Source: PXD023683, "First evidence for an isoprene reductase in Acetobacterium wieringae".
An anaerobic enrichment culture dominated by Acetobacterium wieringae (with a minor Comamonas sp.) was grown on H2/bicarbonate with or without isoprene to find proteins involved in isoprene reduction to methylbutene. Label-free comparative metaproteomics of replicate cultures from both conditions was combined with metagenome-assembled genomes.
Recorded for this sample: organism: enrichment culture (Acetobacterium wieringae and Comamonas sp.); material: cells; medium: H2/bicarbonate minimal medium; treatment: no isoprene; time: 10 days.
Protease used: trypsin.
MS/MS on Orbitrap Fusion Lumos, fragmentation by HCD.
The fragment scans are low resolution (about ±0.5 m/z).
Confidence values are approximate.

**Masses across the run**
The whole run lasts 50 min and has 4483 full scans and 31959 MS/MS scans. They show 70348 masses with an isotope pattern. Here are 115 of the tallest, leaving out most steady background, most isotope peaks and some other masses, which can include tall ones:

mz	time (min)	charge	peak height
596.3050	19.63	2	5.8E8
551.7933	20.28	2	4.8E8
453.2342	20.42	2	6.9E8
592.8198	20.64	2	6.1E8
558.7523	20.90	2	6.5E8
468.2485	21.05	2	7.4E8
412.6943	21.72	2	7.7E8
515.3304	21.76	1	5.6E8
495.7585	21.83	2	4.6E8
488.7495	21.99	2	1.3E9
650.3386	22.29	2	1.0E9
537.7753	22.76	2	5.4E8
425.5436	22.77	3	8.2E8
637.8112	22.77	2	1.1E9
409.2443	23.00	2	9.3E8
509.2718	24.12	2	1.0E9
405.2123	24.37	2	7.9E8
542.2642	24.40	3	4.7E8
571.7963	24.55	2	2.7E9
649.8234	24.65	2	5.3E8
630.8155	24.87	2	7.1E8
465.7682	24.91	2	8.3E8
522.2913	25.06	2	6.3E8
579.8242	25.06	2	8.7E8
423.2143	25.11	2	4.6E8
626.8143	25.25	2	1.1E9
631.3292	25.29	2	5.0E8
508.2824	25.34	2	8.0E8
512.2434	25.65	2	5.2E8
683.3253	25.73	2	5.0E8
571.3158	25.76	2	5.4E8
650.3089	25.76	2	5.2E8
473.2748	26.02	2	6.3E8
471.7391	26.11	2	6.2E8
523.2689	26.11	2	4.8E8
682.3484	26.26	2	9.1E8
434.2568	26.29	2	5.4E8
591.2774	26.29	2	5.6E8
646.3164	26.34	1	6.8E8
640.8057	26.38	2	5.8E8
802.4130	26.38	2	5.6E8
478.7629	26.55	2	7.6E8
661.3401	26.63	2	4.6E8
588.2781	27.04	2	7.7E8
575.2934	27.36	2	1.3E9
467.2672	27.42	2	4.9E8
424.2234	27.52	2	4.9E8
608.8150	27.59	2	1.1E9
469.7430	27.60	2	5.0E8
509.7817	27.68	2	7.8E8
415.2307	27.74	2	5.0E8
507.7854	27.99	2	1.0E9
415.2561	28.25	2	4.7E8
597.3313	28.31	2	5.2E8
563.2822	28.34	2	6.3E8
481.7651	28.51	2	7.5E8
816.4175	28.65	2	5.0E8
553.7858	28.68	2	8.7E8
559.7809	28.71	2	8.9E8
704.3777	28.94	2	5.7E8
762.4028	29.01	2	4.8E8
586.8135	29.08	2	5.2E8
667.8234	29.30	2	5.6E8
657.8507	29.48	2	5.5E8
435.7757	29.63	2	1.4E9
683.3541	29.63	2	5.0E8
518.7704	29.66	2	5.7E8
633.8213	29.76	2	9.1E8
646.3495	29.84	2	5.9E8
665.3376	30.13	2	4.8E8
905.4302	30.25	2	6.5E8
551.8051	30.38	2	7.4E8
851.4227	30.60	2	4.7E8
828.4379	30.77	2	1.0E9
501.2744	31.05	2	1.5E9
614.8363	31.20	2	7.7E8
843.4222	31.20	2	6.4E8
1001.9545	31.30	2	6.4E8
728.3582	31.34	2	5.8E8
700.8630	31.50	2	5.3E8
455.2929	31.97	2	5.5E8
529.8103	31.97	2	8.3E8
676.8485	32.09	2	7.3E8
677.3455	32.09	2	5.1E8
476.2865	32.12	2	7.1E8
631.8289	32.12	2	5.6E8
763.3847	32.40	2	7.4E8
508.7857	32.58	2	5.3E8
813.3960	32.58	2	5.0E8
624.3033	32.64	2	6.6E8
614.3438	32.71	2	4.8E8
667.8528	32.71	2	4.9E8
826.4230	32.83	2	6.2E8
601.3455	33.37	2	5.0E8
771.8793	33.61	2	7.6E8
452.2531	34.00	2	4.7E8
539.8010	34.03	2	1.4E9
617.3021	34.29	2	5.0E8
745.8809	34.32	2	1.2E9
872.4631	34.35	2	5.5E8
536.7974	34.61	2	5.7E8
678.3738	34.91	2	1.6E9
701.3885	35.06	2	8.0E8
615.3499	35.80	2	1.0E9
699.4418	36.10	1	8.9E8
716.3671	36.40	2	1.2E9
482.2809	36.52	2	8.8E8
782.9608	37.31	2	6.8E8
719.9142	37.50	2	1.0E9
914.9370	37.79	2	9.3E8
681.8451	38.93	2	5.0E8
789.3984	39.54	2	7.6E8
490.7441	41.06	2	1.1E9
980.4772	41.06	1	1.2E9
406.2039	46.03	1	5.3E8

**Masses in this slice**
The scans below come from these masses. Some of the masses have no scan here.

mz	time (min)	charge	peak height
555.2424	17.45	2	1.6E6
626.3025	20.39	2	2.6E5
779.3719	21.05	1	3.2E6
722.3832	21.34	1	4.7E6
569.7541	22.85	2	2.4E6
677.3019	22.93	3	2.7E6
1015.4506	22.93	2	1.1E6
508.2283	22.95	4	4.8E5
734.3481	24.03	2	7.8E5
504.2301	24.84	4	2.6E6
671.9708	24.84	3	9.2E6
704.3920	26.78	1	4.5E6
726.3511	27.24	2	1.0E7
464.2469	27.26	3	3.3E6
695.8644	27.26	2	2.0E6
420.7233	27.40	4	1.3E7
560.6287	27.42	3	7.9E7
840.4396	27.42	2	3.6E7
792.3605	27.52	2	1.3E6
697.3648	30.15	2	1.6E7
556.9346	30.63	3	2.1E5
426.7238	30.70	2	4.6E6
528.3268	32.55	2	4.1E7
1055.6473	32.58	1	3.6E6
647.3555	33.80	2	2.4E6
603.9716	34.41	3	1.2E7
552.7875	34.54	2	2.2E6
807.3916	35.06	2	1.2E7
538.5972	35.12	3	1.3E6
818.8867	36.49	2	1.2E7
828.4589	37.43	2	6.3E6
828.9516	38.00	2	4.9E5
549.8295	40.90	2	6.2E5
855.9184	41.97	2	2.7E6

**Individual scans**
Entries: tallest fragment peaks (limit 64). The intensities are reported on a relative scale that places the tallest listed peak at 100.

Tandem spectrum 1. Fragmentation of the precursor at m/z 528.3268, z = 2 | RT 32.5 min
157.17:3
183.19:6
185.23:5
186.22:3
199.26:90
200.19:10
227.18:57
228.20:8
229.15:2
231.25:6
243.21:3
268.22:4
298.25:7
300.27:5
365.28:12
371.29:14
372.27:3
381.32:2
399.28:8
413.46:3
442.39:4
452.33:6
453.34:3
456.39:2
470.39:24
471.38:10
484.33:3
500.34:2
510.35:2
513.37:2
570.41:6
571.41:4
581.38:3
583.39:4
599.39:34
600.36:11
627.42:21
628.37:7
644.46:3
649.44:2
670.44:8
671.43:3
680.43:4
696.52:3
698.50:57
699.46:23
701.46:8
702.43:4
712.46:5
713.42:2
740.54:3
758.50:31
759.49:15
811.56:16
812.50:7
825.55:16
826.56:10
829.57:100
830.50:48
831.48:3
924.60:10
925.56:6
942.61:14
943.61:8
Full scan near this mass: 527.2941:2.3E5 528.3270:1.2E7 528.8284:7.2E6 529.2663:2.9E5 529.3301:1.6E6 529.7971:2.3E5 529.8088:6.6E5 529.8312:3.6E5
Top candidate: ILAGGGKVEVI [almost certain, 99%]
Assignments:
a2+: 199.26
b2+: 227.18
y2+: 231.25
b3+: 298.25
y5-NH3+: 570.41
y6-NH3+: 627.42
y6-NH3+ 13C: 628.37
y6+: 644.46
b8+: 696.52
y7+: 701.46
y7+ 13C: 702.43
y8-H2O+: 740.54
y8+: 758.50
y8+ 13C: 759.49
y9-H2O+: 811.56
b9+: 825.55
b9+ 13C: 826.56
y9+: 829.57
y9+ 13C: 830.50
b10+: 924.60
y10+: 942.61
y10+ 13C: 943.61

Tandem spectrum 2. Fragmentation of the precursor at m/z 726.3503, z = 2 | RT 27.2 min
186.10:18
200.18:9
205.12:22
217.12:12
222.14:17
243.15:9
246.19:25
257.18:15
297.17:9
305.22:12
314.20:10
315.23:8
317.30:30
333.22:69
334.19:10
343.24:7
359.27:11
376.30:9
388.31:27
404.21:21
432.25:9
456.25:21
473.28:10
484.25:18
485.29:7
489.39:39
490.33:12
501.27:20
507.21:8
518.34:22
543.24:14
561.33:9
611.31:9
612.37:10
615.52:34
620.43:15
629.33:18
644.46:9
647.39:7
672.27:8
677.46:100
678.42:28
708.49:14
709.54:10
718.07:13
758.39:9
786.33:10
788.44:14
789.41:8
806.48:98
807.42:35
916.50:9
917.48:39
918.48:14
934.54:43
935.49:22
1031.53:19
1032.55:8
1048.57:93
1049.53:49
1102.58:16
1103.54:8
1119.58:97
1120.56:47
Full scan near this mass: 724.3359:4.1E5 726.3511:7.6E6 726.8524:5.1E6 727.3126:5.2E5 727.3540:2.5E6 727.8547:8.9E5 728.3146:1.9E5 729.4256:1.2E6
Top candidate: FGQANQEGMTAAVK [almost certain, 99%]
Assignments:
b2+: 205.12
y2+: 246.19
a3+: 305.22
y3+: 317.30
b3+: 333.22
a4+: 376.30
y4+: 388.31
b4+: 404.21
y5+: 489.39
b5-NH3+: 501.27
b5+: 518.34
y6+: 620.43
b6-NH3+: 629.33
y7+: 677.46
y7+ 13C: 678.42
b7-NH3+: 758.39
y8-H2O+: 788.44
y8+: 806.48
y8+ 13C: 807.42
y9-H2O+: 916.50
y9-NH3+: 917.48
y9-NH3+ 13C: 918.48
y9+: 934.54
y9+ 13C: 935.49
y10-NH3+: 1031.53
y10-NH3+ 13C: 1032.55
y10+: 1048.57
y10+ 13C: 1049.53
y11-NH3+: 1102.58
y11-NH3+ 13C: 1103.54
y11+: 1119.58
y11+ 13C: 1120.56

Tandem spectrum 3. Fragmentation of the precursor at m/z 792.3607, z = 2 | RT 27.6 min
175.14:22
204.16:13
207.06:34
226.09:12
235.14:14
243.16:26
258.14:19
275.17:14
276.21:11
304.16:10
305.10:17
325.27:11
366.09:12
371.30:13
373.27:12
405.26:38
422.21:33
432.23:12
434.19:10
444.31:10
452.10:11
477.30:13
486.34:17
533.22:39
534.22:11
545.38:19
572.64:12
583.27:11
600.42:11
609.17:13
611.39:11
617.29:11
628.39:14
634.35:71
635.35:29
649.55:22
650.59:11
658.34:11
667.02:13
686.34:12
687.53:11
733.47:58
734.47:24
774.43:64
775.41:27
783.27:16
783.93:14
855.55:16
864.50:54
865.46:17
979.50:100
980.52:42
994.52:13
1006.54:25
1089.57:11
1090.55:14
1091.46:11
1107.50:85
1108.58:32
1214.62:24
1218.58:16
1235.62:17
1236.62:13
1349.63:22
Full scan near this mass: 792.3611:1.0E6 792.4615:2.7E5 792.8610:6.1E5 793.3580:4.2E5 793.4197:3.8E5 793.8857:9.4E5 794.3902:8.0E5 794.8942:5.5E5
Top candidate: SFNQQDMVTQTER [almost certain, 99%]
Assignments:
y1+: 175.14
a2+: 207.06
b2+: 235.14
y2+: 304.16
y3+: 405.26
b4+: 477.30
y4+: 533.22
y4+ 13C: 534.22
y5-NH3+: 617.29
y5+: 634.35
y5+ 13C: 635.35
y6+: 733.47
y6+ 13C: 734.47
parent-H2O++: 783.27
y7+: 864.50
y7+ 13C: 865.46
y8+: 979.50
y8+ 13C: 980.52
y9-H2O+: 1089.57
y9-NH3+: 1090.55
y9-NH3+ 13C: 1091.46
y9+: 1107.50
y9+ 13C: 1108.58
y10-NH3+: 1218.58
y10+: 1235.62
y10+ 13C: 1236.62
y11+: 1349.63

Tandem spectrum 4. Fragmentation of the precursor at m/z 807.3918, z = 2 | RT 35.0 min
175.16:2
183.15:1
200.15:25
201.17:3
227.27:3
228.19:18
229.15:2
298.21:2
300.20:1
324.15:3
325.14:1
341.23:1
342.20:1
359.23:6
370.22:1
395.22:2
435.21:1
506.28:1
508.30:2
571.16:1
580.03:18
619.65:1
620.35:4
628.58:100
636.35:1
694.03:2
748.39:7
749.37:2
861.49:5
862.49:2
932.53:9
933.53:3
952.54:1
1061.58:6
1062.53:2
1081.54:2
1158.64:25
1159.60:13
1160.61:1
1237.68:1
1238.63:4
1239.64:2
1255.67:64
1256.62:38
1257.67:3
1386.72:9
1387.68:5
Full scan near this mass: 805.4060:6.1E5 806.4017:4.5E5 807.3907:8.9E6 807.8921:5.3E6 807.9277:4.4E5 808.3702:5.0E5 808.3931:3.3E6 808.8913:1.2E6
Top candidate: NIMPPEAIQNAMER [almost certain, 99%]
Assignments:
y1+: 175.16
a2+: 200.15
b2+: 228.19
b3-H2O+: 341.23
b3+: 359.23
y3+: 435.21
y4+: 506.28
y10++: 580.03
y5+: 620.35
y11++: 628.58
y6+: 748.39
y6+ 13C: 749.37
y7+: 861.49
y7+ 13C: 862.49
y8+: 932.53
y8+ 13C: 933.53
y9+: 1061.58
y9+ 13C: 1062.53
y10+: 1158.64
y10+ 13C: 1159.60
y11-H2O+: 1237.68
y11-NH3+: 1238.63
y11-NH3+ 13C: 1239.64
y11+: 1255.67
y11+ 13C: 1256.62
y12+: 1386.72
y12+ 13C: 1387.68

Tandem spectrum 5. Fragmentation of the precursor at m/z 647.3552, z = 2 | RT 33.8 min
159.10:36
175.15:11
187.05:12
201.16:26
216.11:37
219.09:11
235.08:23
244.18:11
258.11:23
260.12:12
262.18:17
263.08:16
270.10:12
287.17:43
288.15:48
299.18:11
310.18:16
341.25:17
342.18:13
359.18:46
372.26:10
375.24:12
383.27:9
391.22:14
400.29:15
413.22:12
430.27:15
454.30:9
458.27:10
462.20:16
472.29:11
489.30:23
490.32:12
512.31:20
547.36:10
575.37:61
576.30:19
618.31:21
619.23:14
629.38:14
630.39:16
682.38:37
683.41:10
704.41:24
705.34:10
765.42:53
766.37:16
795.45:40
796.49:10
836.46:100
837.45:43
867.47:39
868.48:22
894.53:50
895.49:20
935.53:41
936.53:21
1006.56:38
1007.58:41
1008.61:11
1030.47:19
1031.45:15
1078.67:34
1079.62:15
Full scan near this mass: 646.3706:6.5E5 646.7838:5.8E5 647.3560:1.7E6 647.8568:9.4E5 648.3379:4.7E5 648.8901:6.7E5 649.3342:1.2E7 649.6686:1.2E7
Top candidate: SQAIVIGISDYK [highly likely, 95%]
Assignments:
b2+: 216.11
b3-NH3+: 270.10
b3+: 287.17
y2+: 310.18
a4+: 372.26
b4-NH3+: 383.27
b4+: 400.29
y4+: 512.31
y6+: 682.38
y6+ 13C: 683.41
y7+: 795.45
y7+ 13C: 796.49
y8+: 894.53
y8+ 13C: 895.49
y9+: 1007.58
y9+ 13C: 1008.61
y10+: 1078.67
y10+ 13C: 1079.62

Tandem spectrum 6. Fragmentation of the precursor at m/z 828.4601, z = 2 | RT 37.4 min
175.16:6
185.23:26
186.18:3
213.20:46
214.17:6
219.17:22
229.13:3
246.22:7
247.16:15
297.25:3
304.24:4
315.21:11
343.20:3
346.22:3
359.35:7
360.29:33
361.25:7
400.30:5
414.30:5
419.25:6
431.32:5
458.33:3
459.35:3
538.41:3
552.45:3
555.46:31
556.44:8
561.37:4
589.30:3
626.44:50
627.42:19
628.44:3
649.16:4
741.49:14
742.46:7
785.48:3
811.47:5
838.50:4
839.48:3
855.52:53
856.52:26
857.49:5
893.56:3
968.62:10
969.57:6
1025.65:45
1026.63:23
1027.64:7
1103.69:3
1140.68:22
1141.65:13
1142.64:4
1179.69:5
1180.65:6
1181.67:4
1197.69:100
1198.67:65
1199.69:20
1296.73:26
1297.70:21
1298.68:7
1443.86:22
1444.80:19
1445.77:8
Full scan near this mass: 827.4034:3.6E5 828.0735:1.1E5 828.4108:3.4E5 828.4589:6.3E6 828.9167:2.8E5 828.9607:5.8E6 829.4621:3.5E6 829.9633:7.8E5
Top candidate: IVFVGDGINDAPVLAR [almost certain, 99%]
Assignments:
y1+: 175.16
a2+: 185.23
b2+: 213.20
y2-NH3+: 229.13
y2+: 246.22
y3+: 359.35
b3+: 360.29
b3+ 13C: 361.25
y8-H2O++: 419.25
a4+: 431.32
y4+: 458.33
b4+: 459.35
y5-NH3+: 538.41
y5+: 555.46
y5+ 13C: 556.44
y6+: 626.44
y6+ 13C: 627.42
y13++: 649.16
y7+: 741.49
y7+ 13C: 742.46
y8-NH3+: 838.50
y8+: 855.52
y8+ 13C: 856.52
y9+: 968.62
y9+ 13C: 969.57
y10+: 1025.65
y10+ 13C: 1026.63
y11+: 1140.68
y11+ 13C: 1141.65
y12-H2O+: 1179.69
y12+: 1197.69
y13+: 1296.73
y14+: 1443.86
y14+ 13C: 1444.80

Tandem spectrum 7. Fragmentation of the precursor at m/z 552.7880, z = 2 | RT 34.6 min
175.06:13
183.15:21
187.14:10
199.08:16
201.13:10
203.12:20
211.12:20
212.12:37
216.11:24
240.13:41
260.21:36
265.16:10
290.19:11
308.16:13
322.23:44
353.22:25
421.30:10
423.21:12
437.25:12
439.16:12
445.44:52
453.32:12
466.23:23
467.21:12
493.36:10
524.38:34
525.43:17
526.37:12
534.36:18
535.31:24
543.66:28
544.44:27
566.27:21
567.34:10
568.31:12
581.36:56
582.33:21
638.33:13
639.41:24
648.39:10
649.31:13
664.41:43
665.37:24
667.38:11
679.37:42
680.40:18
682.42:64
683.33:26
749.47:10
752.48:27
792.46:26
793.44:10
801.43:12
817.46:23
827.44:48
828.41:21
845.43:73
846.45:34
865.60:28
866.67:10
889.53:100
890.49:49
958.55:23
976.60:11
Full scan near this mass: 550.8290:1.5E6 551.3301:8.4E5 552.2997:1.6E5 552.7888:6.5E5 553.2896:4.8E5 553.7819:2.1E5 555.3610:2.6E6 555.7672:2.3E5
Top candidate: TNPLIEDFR [almost certain, 98%]
Assignments:
y1+: 175.06
b2-NH3+: 199.08
b2+: 216.11
y2+: 322.23
y3+: 437.25
y7++: 445.44
y4+: 566.27
y4+ 13C: 567.34
y5+: 679.37
y5+ 13C: 680.40
y6+: 792.46
y6+ 13C: 793.44
y7+: 889.53
y7+ 13C: 890.49

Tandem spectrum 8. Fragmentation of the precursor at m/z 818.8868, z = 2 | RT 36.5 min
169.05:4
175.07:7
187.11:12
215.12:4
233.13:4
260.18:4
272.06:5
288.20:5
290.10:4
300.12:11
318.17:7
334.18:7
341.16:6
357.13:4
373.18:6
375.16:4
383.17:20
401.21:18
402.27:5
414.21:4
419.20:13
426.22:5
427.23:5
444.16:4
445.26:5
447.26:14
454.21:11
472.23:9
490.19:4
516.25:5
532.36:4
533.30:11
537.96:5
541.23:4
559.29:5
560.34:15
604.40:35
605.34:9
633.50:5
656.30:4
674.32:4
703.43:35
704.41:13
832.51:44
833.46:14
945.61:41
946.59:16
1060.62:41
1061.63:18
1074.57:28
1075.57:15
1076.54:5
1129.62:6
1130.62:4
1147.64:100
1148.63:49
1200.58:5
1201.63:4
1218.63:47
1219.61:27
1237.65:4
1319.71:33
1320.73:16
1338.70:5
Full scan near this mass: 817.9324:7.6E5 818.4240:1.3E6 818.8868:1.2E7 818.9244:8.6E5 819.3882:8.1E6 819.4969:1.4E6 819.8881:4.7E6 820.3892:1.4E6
Top candidate: EGMTASDLEVANMIR [almost certain, 99%]
Assignments:
b2-H2O+: 169.05
y1+: 175.07
b2+: 187.11
y2+: 288.20
a3+: 290.10
b3-H2O+: 300.12
b3+: 318.17
b4-H2O+: 401.21
b4+ or y3+: 419.20
b5-H2O+: 472.23
b5+: 490.19
y4-NH3+: 516.25
y4+: 533.30
b6-H2O+: 559.29
y5+: 604.40
y5+ 13C: 605.34
b7-H2O+: 674.32
y6+: 703.43
y6+ 13C: 704.41
y7+: 832.51
y7+ 13C: 833.46
y8+: 945.61
y8+ 13C: 946.59
y9+: 1060.62
y9+ 13C: 1061.63
y10-H2O+: 1129.62
y10+: 1147.64
y10+ 13C: 1148.63
y11+: 1218.63
y11+ 13C: 1219.61
y12+: 1319.71
y12+ 13C: 1320.73

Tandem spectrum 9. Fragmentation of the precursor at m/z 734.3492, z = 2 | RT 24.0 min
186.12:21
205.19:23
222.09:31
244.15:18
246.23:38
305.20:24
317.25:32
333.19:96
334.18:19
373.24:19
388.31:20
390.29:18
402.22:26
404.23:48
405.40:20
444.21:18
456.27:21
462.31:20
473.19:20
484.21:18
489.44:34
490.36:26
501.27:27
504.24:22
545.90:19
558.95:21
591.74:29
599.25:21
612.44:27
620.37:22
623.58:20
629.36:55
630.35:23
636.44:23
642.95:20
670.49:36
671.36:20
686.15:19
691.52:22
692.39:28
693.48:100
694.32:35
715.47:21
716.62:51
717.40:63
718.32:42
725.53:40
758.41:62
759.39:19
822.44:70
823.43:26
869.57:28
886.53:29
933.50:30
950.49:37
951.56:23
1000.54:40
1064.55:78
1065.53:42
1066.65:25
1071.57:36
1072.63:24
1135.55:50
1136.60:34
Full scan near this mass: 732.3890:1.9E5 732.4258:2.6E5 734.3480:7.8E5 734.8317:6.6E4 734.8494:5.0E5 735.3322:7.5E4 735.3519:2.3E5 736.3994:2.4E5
Relative to scan 2, the neutral mass is about 16.00 Da heavier. Shared peaks include that scan's b2+, b3+, b4+, y2+, y3+, y4+ and y5+. Shifted by that mass: that scan's y6+ to 636.44, y7+ to 693.48, y8+ to 822.44, y9+ to 950.49, y10+ to 1064.55.
Top candidate: FGQANQEGM(ox)TAAVK [almost certain, 99%]
Assignments:
b2+: 205.19
y2+: 246.23
a3+: 305.20
y3+: 317.25
b3+: 333.19
y4+: 388.31
b4+: 404.23
y5+: 489.44
b5-NH3+: 501.27
b6-NH3+: 629.36
b6-NH3+ 13C: 630.35
y6+: 636.44
y7+: 693.48
y7+ 13C: 694.32
parent-H2O++: 725.53
y8+: 822.44
y8+ 13C: 823.43
y9-NH3+: 933.50
y9+: 950.49
y9+ 13C: 951.56
y10+: 1064.55
y10+ 13C: 1065.53
y11+: 1135.55
y11+ 13C: 1136.60

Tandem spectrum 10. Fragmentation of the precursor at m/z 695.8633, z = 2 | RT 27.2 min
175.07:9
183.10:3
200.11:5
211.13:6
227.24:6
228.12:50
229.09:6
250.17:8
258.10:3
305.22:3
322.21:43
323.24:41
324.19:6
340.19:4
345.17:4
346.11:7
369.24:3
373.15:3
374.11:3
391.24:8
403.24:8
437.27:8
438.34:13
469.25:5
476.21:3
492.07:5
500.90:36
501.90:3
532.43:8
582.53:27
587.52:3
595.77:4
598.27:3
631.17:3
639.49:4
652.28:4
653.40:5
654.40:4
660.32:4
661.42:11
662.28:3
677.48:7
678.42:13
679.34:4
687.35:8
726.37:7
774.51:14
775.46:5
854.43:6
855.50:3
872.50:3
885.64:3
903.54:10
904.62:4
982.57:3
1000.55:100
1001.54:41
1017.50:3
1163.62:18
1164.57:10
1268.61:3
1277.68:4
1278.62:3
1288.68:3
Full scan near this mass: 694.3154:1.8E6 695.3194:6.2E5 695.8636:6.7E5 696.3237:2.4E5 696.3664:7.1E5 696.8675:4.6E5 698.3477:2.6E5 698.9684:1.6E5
Top candidate: INYPEIEEQKK [almost certain, 99%]
Assignments:
a2+: 200.11
b2-NH3+: 211.13
b2+: 228.12
y5-H2O++: 322.21
b3-H2O+: 373.15
b3-NH3+: 374.11
b3+: 391.24
y3+: 403.24
y8++: 500.90
y4+: 532.43
y9++: 582.53
y10++: 639.49
y5+: 661.42
y5+ 13C: 662.28
y6+: 774.51
y6+ 13C: 775.46
y7+: 903.54
y7+ 13C: 904.62
y8-H2O+: 982.57
y8+: 1000.55
y8+ 13C: 1001.54
y9+: 1163.62
y9+ 13C: 1164.57
y10+: 1277.68
y10+ 13C: 1278.62

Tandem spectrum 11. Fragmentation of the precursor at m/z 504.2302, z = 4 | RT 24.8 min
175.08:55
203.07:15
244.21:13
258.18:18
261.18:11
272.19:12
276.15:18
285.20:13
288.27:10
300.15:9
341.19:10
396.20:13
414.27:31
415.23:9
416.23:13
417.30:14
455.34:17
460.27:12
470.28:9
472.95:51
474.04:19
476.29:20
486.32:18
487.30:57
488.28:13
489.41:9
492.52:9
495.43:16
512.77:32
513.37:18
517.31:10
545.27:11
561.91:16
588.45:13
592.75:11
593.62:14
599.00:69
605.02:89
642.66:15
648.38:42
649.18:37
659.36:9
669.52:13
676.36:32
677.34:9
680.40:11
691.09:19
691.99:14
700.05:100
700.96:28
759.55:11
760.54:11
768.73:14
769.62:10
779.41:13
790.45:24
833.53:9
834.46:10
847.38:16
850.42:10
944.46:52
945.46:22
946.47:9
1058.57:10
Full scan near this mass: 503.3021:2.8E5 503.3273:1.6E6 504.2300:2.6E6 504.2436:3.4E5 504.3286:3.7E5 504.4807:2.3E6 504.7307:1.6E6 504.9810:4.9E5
Top candidate: AMEFHPDKNPGNAEAEEK [almost certain, 99%]
Assignments:
a2+: 175.08
b2+: 203.07
y2-H2O+: 258.18
y2+: 276.15
y9++: 472.95
y4+: 476.29
y14+++: 512.77
y16+++: 605.02
y17+++: 648.38
y6-NH3+: 659.36
y6+: 676.36
y6+ 13C: 677.34
y13++: 700.05
y14++: 768.73
y7+: 790.45
y8+: 847.38
y9+: 944.46
y9+ 13C: 945.46
y10+: 1058.57

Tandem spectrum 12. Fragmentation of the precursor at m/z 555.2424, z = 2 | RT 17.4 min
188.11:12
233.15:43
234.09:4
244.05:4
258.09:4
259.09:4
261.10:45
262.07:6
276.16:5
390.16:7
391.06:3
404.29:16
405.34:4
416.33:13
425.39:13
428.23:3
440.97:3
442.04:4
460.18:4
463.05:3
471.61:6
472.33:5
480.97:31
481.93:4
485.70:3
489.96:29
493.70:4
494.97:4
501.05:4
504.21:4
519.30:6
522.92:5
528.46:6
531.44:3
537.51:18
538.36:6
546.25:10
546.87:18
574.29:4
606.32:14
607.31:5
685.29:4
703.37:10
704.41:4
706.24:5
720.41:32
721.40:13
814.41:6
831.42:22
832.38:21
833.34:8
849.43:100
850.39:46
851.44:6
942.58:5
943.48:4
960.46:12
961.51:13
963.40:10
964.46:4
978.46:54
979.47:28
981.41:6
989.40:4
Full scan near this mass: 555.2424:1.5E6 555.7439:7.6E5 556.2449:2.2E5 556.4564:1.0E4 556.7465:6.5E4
Top candidate: MEENSDKEK [almost certain, 99%]
Assignments:
a2+: 233.15
y2-H2O+: 258.09
b2+: 261.10
y2+: 276.16
b3+: 390.16
y3+: 404.29
y3+ 13C: 405.34
y7-H2O++: 416.33
y7++: 425.39
y8-H2O++: 480.97
y8++: 489.96
b4+: 504.21
y4+: 519.30
parent-H2O++: 546.25
b5-NH3+: 574.29
y5+: 606.32
y5+ 13C: 607.31
y6-NH3+: 703.37
y6-NH3+ 13C: 704.41
b6+: 706.24
y6+: 720.41
y6+ 13C: 721.40
y7-H2O+: 831.42
y7+: 849.43
y7+ 13C: 850.39
y8-H2O+: 960.46
y8-NH3+: 961.51
b8+: 963.40
b8+ 13C: 964.46
y8+: 978.46
y8+ 13C: 979.47

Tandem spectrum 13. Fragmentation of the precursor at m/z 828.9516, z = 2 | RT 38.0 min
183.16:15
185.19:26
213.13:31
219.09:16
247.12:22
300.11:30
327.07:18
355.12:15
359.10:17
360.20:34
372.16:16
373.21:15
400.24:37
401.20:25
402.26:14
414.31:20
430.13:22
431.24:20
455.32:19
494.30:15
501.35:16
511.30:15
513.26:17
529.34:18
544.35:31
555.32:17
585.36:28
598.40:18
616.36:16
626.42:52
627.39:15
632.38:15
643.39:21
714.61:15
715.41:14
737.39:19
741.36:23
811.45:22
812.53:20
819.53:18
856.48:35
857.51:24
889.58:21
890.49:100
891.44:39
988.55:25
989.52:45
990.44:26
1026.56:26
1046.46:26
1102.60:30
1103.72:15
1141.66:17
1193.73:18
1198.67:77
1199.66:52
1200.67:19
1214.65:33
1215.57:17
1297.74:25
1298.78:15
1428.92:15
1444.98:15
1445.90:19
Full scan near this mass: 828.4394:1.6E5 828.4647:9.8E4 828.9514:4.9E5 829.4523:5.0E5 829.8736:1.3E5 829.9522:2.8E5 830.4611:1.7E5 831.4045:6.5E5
Against scan 6, the neutral mass is about 0.98 Da heavier. Shared peaks include that scan's b2+, b3+, y5+, y6+ and y7+.
Top candidate: IVFVGDGIN(deam)DAPVLAR [almost certain, 98%]
Assignments:
a2+: 185.19
b2+: 213.13
b3+: 360.20
y5+: 555.32
y6+: 626.42
y6+ 13C: 627.39
y7+: 741.36
y8+: 856.48
y8+ 13C: 857.51
y10+: 1026.56
b11+: 1102.60
b11+ 13C: 1103.72
y11+: 1141.66
y12+: 1198.67
y13+: 1297.74

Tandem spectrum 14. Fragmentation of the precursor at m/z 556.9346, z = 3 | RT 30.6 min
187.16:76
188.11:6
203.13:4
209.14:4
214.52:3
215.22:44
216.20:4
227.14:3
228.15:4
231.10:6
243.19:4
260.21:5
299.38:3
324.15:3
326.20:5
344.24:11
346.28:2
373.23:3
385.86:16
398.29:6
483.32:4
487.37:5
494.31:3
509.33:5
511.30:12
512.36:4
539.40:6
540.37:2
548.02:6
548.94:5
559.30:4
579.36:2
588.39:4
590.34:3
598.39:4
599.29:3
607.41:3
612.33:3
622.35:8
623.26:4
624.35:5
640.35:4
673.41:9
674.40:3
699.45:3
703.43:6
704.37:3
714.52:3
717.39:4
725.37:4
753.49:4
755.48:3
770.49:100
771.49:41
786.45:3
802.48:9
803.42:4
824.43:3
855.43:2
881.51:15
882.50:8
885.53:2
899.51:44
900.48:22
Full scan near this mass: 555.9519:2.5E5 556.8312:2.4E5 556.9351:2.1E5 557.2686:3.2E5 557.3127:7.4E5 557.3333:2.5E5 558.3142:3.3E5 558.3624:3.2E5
Top candidate: not identified

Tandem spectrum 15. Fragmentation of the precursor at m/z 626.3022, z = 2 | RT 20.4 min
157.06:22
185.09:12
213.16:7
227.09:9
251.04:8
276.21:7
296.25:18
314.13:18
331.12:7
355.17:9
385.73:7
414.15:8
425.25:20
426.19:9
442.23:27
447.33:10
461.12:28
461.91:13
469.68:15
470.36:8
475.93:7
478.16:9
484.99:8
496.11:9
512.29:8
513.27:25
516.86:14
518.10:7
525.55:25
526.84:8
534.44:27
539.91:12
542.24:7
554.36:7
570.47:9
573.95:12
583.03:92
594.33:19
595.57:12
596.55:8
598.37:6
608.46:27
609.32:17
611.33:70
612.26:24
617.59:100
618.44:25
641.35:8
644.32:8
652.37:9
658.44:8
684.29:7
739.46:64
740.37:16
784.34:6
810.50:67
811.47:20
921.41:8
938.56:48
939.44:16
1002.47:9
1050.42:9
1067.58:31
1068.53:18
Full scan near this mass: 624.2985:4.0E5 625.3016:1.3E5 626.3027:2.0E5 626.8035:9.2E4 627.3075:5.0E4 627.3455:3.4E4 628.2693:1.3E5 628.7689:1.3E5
Top candidate: SPEQAKGESYR [almost certain, 99%]
Assignments:
a2+ or y1-H2O+: 157.06
b2+: 185.09
b3-H2O+: 296.25
b3+: 314.13
a4+ or b8++: 414.15
y3+ or b4-NH3+: 425.25
b4+: 442.23
b5+: 513.27
y9++: 534.44
y4+: 554.36
y10++: 583.03
y5-NH3+: 594.33
y5+: 611.33
y5+ 13C: 612.26
parent-H2O++: 617.59
b6+: 641.35
y6+: 739.46
y6+ 13C: 740.37
y7+: 810.50
y7+ 13C: 811.47
y8-NH3+: 921.41
y8+: 938.56
y8+ 13C: 939.44
y9+: 1067.58
y9+ 13C: 1068.53

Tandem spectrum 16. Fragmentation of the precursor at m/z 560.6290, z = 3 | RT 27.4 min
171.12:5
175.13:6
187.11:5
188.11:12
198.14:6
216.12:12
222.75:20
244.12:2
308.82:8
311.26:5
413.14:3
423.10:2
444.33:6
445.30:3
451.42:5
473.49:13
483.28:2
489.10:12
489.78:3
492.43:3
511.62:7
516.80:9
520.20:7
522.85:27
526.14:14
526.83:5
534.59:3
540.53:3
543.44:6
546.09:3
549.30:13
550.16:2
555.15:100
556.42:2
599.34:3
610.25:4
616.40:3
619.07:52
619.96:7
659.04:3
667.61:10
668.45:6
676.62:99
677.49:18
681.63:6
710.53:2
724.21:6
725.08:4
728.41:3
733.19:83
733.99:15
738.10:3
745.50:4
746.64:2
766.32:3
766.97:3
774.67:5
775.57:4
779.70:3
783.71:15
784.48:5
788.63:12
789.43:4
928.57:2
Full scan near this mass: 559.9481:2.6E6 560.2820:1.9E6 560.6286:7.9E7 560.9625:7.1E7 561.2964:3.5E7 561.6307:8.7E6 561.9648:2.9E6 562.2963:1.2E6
Top candidate: NTIDKYTVEGDLRR [almost certain, 99%]
Assignments:
y1+: 175.13
a2+: 188.11
b2+: 216.12
y3++ or b4++: 222.75
y8++: 473.49
y12+++: 489.10
y13-H2O+++: 516.80
y13+++: 522.85
y5+: 616.40
y10++ or b11++: 619.07
y11++: 676.62
y12++: 733.19
y6+: 745.50
y6+ 13C: 746.64
y13++: 783.71

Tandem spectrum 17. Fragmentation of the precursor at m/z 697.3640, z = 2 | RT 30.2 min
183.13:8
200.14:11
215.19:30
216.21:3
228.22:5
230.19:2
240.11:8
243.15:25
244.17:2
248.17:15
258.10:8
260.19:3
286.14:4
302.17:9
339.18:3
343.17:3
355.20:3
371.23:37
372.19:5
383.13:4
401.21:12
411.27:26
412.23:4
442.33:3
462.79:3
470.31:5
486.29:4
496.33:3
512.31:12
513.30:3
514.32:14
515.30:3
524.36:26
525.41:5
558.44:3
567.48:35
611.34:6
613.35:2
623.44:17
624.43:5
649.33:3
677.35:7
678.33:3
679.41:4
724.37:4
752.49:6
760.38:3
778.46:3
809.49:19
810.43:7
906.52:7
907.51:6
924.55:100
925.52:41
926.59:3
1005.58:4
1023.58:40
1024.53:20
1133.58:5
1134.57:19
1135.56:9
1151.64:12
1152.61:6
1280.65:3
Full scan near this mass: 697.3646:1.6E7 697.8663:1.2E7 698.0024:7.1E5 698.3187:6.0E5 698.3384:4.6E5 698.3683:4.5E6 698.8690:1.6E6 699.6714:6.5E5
Top candidate: LEQVN(deam)GEVLYTK [almost certain, 98%]
Assignments:
a2+: 215.19
y2-H2O+: 230.19
b2+: 243.15
y2+: 248.17
a3+: 343.17
b3+: 371.23
b3+ 13C: 372.19
y3+: 411.27
y3+ 13C: 412.23
a4+: 442.33
y8++: 462.79
b4+: 470.31
y9++: 512.31
y4+: 524.36
y4+ 13C: 525.41
y10-H2O++ or b5-H2O+: 567.48
y5+: 623.44
y6+: 752.49
y7+: 809.49
y7+ 13C: 810.43
y8-H2O+: 906.52
y8+: 924.55
y8+ 13C: 925.52
y9-H2O+: 1005.58
y9+: 1023.58
y9+ 13C: 1024.53
y10-H2O+: 1133.58
y10-NH3+: 1134.57
y10-NH3+ 13C: 1135.56
y10+: 1151.64
y10+ 13C: 1152.61
y11+: 1280.65

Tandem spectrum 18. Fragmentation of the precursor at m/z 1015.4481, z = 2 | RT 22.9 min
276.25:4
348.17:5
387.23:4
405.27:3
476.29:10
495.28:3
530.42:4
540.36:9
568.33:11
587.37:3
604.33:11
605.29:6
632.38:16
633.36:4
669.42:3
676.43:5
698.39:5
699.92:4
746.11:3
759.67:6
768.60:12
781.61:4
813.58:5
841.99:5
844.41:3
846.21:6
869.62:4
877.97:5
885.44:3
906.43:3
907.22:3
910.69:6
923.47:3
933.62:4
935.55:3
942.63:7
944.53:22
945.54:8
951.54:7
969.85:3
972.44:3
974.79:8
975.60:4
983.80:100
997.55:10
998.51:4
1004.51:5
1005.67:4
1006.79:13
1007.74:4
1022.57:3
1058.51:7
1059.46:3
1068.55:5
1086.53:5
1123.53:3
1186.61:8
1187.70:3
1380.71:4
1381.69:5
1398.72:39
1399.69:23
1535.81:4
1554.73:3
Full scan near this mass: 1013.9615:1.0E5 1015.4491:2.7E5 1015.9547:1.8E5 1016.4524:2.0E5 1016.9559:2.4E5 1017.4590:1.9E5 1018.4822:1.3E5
Compared with scan 11, the neutral mass is about 15.99 Da heavier. Recurring here: that scan's y2+, y4+, y6+, y9+, y13++ and y14++.
Top candidate: AM(ox)EFHPDKNPGNAEAEEK [almost certain, 99%]
Assignments:
y2+: 276.25
b3+: 348.17
y3-H2O+: 387.23
y3+: 405.27
y4+: 476.29
b4+: 495.28
y5-H2O+: 587.37
a5+: 604.33
y5+: 605.29
b5+: 632.38
b5+ 13C: 633.36
y6+: 676.43
y13++: 699.92
y14++: 768.60
y15++: 841.99
b7+: 844.41
y16++: 906.43
y9+: 944.53
y9+ 13C: 945.54
b8+: 972.44
parent-H2O++: 1006.79
b9-H2O+: 1068.55
b9+: 1086.53
y11+: 1186.61
y11+ 13C: 1187.70
y13-H2O+: 1380.71
y13-NH3+: 1381.69
y13+: 1398.72
y13+ 13C: 1399.69
y14+: 1535.81
b14+: 1554.73

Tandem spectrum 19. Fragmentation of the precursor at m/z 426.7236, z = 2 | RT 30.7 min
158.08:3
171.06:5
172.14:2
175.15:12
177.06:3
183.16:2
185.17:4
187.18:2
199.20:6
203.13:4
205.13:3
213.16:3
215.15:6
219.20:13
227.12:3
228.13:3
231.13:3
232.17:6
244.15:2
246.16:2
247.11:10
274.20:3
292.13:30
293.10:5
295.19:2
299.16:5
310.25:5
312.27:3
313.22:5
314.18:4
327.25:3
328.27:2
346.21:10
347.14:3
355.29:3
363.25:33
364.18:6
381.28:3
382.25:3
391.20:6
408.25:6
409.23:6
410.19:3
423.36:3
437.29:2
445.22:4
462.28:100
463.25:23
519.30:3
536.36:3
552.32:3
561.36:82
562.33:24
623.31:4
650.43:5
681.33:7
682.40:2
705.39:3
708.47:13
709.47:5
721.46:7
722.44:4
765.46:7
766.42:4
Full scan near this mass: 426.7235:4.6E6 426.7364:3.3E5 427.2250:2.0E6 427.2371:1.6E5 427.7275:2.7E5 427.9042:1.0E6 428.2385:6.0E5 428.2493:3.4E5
Top candidate: SGFVVMGR [almost certain, 99%]
Assignments:
y1-NH3+: 158.08
y1+: 175.15
y2-NH3+: 215.15
y2+: 232.17
b3-H2O+: 274.20
b3+: 292.13
y3-NH3+: 346.21
y3+: 363.25
y3+ 13C: 364.18
b4+: 391.20
y4-NH3+: 445.22
y4+: 462.28
y4+ 13C: 463.25
y5+: 561.36
y5+ 13C: 562.33
y6+: 708.47
y6+ 13C: 709.47
y7+: 765.46
y7+ 13C: 766.42

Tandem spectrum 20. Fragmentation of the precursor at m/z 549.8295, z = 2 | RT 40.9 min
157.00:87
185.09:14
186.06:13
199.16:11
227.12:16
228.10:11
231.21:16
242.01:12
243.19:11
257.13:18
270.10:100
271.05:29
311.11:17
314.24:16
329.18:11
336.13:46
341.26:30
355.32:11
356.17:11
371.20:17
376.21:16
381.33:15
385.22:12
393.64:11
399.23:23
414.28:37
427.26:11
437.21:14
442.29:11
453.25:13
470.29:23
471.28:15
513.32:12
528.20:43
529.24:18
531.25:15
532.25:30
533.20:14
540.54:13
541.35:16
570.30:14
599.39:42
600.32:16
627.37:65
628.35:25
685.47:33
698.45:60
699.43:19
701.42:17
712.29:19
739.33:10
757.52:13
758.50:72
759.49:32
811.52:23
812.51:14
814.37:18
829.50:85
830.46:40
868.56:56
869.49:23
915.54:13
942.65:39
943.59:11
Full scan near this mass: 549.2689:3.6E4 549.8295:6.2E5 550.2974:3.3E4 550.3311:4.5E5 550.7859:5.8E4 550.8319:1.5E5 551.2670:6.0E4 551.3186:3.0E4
Compared with scan 1, the neutral mass is about 43.01 Da heavier. The peaks in common include scan 1's y2+, y7+, y8+, y9+ and y10+. Shifted by that mass: that scan's b2+ to 270.10, b3+ to 341.26, b9+ to 868.56.
Top candidate: (carb)-ILAGGGKVEVI [more likely than not, 70%]
Assignments:
b1+: 157.00
y2+: 231.21
b2+: 270.10
b3+: 341.26
b5-H2O+: 437.21
y7+: 701.42
y8+: 758.50
y8+ 13C: 759.49
y9-H2O+: 811.52
y9+: 829.50
y9+ 13C: 830.46
b9+: 868.56
b9+ 13C: 869.49
y10+: 942.65
y10+ 13C: 943.59

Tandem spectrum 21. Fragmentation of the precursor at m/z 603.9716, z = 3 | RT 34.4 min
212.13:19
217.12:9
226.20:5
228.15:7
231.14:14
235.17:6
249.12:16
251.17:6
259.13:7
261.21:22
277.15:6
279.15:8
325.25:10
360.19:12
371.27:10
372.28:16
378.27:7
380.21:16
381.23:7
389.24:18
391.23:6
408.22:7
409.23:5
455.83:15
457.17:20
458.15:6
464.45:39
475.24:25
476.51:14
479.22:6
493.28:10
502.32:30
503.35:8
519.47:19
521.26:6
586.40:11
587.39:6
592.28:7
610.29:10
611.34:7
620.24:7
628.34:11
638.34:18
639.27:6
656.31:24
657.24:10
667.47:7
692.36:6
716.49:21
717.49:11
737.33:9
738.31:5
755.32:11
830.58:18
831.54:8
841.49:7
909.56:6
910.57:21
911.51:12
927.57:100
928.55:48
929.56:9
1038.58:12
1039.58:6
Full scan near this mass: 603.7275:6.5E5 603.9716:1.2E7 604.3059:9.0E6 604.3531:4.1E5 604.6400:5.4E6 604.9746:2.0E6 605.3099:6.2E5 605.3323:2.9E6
Top candidate: EFTDYVQPNLTLQNK [almost certain, 99%]
Assignments:
a2+: 249.12
b2-H2O+: 259.13
y2+: 261.21
b2+: 277.15
b3-H2O+: 360.19
y3-H2O+: 371.27
b3+: 378.27
y3+: 389.24
y8++: 464.45
b4-H2O+: 475.24
b4+: 493.28
y4+: 502.32
y4+ 13C: 503.35
y9-H2O++: 519.47
y5-NH3+: 586.40
a5+: 628.34
b5-H2O+: 638.34
b5-H2O+ 13C: 639.27
b5+: 656.31
b5+ 13C: 657.24
y6+: 716.49
y6+ 13C: 717.49
b6-H2O+: 737.33
b6-H2O+ 13C: 738.31
b6+: 755.32
y7+: 830.58
y7+ 13C: 831.54
y8-H2O+: 909.56
y8-NH3+: 910.57
y8-NH3+ 13C: 911.51
y8+: 927.57
y8+ 13C: 928.55
y9-NH3+: 1038.58
y9-NH3+ 13C: 1039.58

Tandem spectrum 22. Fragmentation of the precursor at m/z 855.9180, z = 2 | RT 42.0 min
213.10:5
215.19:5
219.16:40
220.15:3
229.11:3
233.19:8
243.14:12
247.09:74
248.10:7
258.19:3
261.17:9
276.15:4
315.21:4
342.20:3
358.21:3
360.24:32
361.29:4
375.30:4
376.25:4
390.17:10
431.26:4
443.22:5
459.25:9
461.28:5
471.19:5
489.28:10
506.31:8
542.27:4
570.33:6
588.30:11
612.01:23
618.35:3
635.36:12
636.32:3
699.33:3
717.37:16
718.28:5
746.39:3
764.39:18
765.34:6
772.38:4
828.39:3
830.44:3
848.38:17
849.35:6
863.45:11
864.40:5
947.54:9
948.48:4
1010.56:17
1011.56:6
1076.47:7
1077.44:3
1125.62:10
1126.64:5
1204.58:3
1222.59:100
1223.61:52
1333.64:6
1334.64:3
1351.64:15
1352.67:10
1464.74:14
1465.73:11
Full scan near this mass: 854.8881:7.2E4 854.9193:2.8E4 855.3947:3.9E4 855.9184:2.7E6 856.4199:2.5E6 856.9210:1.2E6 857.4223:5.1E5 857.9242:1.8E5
Top candidate: VFLEPDFVEEMVEK [almost certain, 99%]
Assignments:
a2+: 219.16
b2-H2O+: 229.11
b2+: 247.09
y2-H2O+: 258.19
y2+: 276.15
b3-H2O+: 342.20
y3-NH3+: 358.21
b3+: 360.24
b3+ 13C: 361.29
y3+: 375.30
a4+: 461.28
b4-H2O+: 471.19
b4+: 489.28
y4+: 506.31
y10++: 612.01
y5-NH3+: 618.35
y5+: 635.36
y5+ 13C: 636.32
y6-H2O+: 746.39
y6+: 764.39
y6+ 13C: 765.34
b7-H2O+: 830.44
b7+: 848.38
b7+ 13C: 849.35
y7+: 863.45
y7+ 13C: 864.40
b8+: 947.54
b8+ 13C: 948.48
y8+: 1010.56
y8+ 13C: 1011.56
b9+: 1076.47
b9+ 13C: 1077.44
y9+: 1125.62
y9+ 13C: 1126.64
y10-H2O+: 1204.58
y10+: 1222.59
y10+ 13C: 1223.61
y11-H2O+: 1333.64
y11+: 1351.64
y11+ 13C: 1352.67
y12+: 1464.74
y12+ 13C: 1465.73

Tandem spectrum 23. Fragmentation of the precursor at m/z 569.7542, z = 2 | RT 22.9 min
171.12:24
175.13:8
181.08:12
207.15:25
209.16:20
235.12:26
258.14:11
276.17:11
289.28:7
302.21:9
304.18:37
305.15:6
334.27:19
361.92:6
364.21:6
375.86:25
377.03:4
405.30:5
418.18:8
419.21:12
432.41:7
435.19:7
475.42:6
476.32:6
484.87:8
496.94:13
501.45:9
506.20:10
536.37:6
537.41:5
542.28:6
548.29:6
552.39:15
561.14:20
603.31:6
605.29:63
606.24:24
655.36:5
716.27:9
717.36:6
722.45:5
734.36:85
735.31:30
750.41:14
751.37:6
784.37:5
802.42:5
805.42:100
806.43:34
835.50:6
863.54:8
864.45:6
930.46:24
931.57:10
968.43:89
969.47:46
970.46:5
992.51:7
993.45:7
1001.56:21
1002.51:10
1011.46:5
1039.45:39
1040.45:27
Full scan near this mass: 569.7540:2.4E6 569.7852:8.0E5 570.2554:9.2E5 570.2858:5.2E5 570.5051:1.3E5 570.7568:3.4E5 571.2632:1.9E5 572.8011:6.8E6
Top candidate: VAYAEGEDER [almost certain, 99%]
Assignments:
b2+: 171.12
y1+: 175.13
y2+: 304.18
b3+: 334.27
b4+: 405.30
y3+: 419.21
y8++: 484.87
y4+: 548.29
y5+: 605.29
y5+ 13C: 606.24
y6-H2O+: 716.27
y6+: 734.36
y6+ 13C: 735.31
y7+: 805.42
y7+ 13C: 806.43
b8+: 835.50
y8+: 968.43
y8+ 13C: 969.47
y9+: 1039.45
y9+ 13C: 1040.45

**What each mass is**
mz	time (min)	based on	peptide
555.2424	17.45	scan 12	MEENSDKEK
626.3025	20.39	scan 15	SPEQAKGESYR
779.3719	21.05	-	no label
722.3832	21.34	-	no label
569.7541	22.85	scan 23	VAYAEGEDER
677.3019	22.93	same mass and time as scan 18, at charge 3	AM(ox)EFHPDKNPGNAEAEEK
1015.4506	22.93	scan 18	AM(ox)EFHPDKNPGNAEAEEK
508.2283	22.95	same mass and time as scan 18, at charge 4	AM(ox)EFHPDKNPGNAEAEEK
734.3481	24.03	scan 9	FGQANQEGM(ox)TAAVK
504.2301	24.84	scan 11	AMEFHPDKNPGNAEAEEK
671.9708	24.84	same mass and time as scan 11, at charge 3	AMEFHPDKNPGNAEAEEK
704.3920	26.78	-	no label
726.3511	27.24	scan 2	FGQANQEGMTAAVK
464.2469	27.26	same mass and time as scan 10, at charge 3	INYPEIEEQKK
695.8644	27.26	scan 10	INYPEIEEQKK
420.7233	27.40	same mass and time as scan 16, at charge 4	NTIDKYTVEGDLRR
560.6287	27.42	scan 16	NTIDKYTVEGDLRR
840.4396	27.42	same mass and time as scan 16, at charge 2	NTIDKYTVEGDLRR
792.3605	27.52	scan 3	SFNQQDMVTQTER
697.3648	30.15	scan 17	LEQVN(deam)GEVLYTK
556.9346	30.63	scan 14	no label
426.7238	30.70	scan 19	SGFVVMGR
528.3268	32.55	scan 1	ILAGGGKVEVI
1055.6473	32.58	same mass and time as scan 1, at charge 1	ILAGGGKVEVI
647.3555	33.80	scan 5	SQAIVIGISDYK
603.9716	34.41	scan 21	EFTDYVQPNLTLQNK
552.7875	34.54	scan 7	TNPLIEDFR
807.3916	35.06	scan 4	NIMPPEAIQNAMER
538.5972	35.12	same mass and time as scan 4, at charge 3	NIMPPEAIQNAMER
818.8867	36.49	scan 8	EGMTASDLEVANMIR
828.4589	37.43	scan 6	IVFVGDGINDAPVLAR
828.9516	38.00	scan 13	IVFVGDGIN(deam)DAPVLAR
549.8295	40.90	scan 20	(carb)-ILAGGGKVEVI (uncertain)
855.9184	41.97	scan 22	VFLEPDFVEEMVEK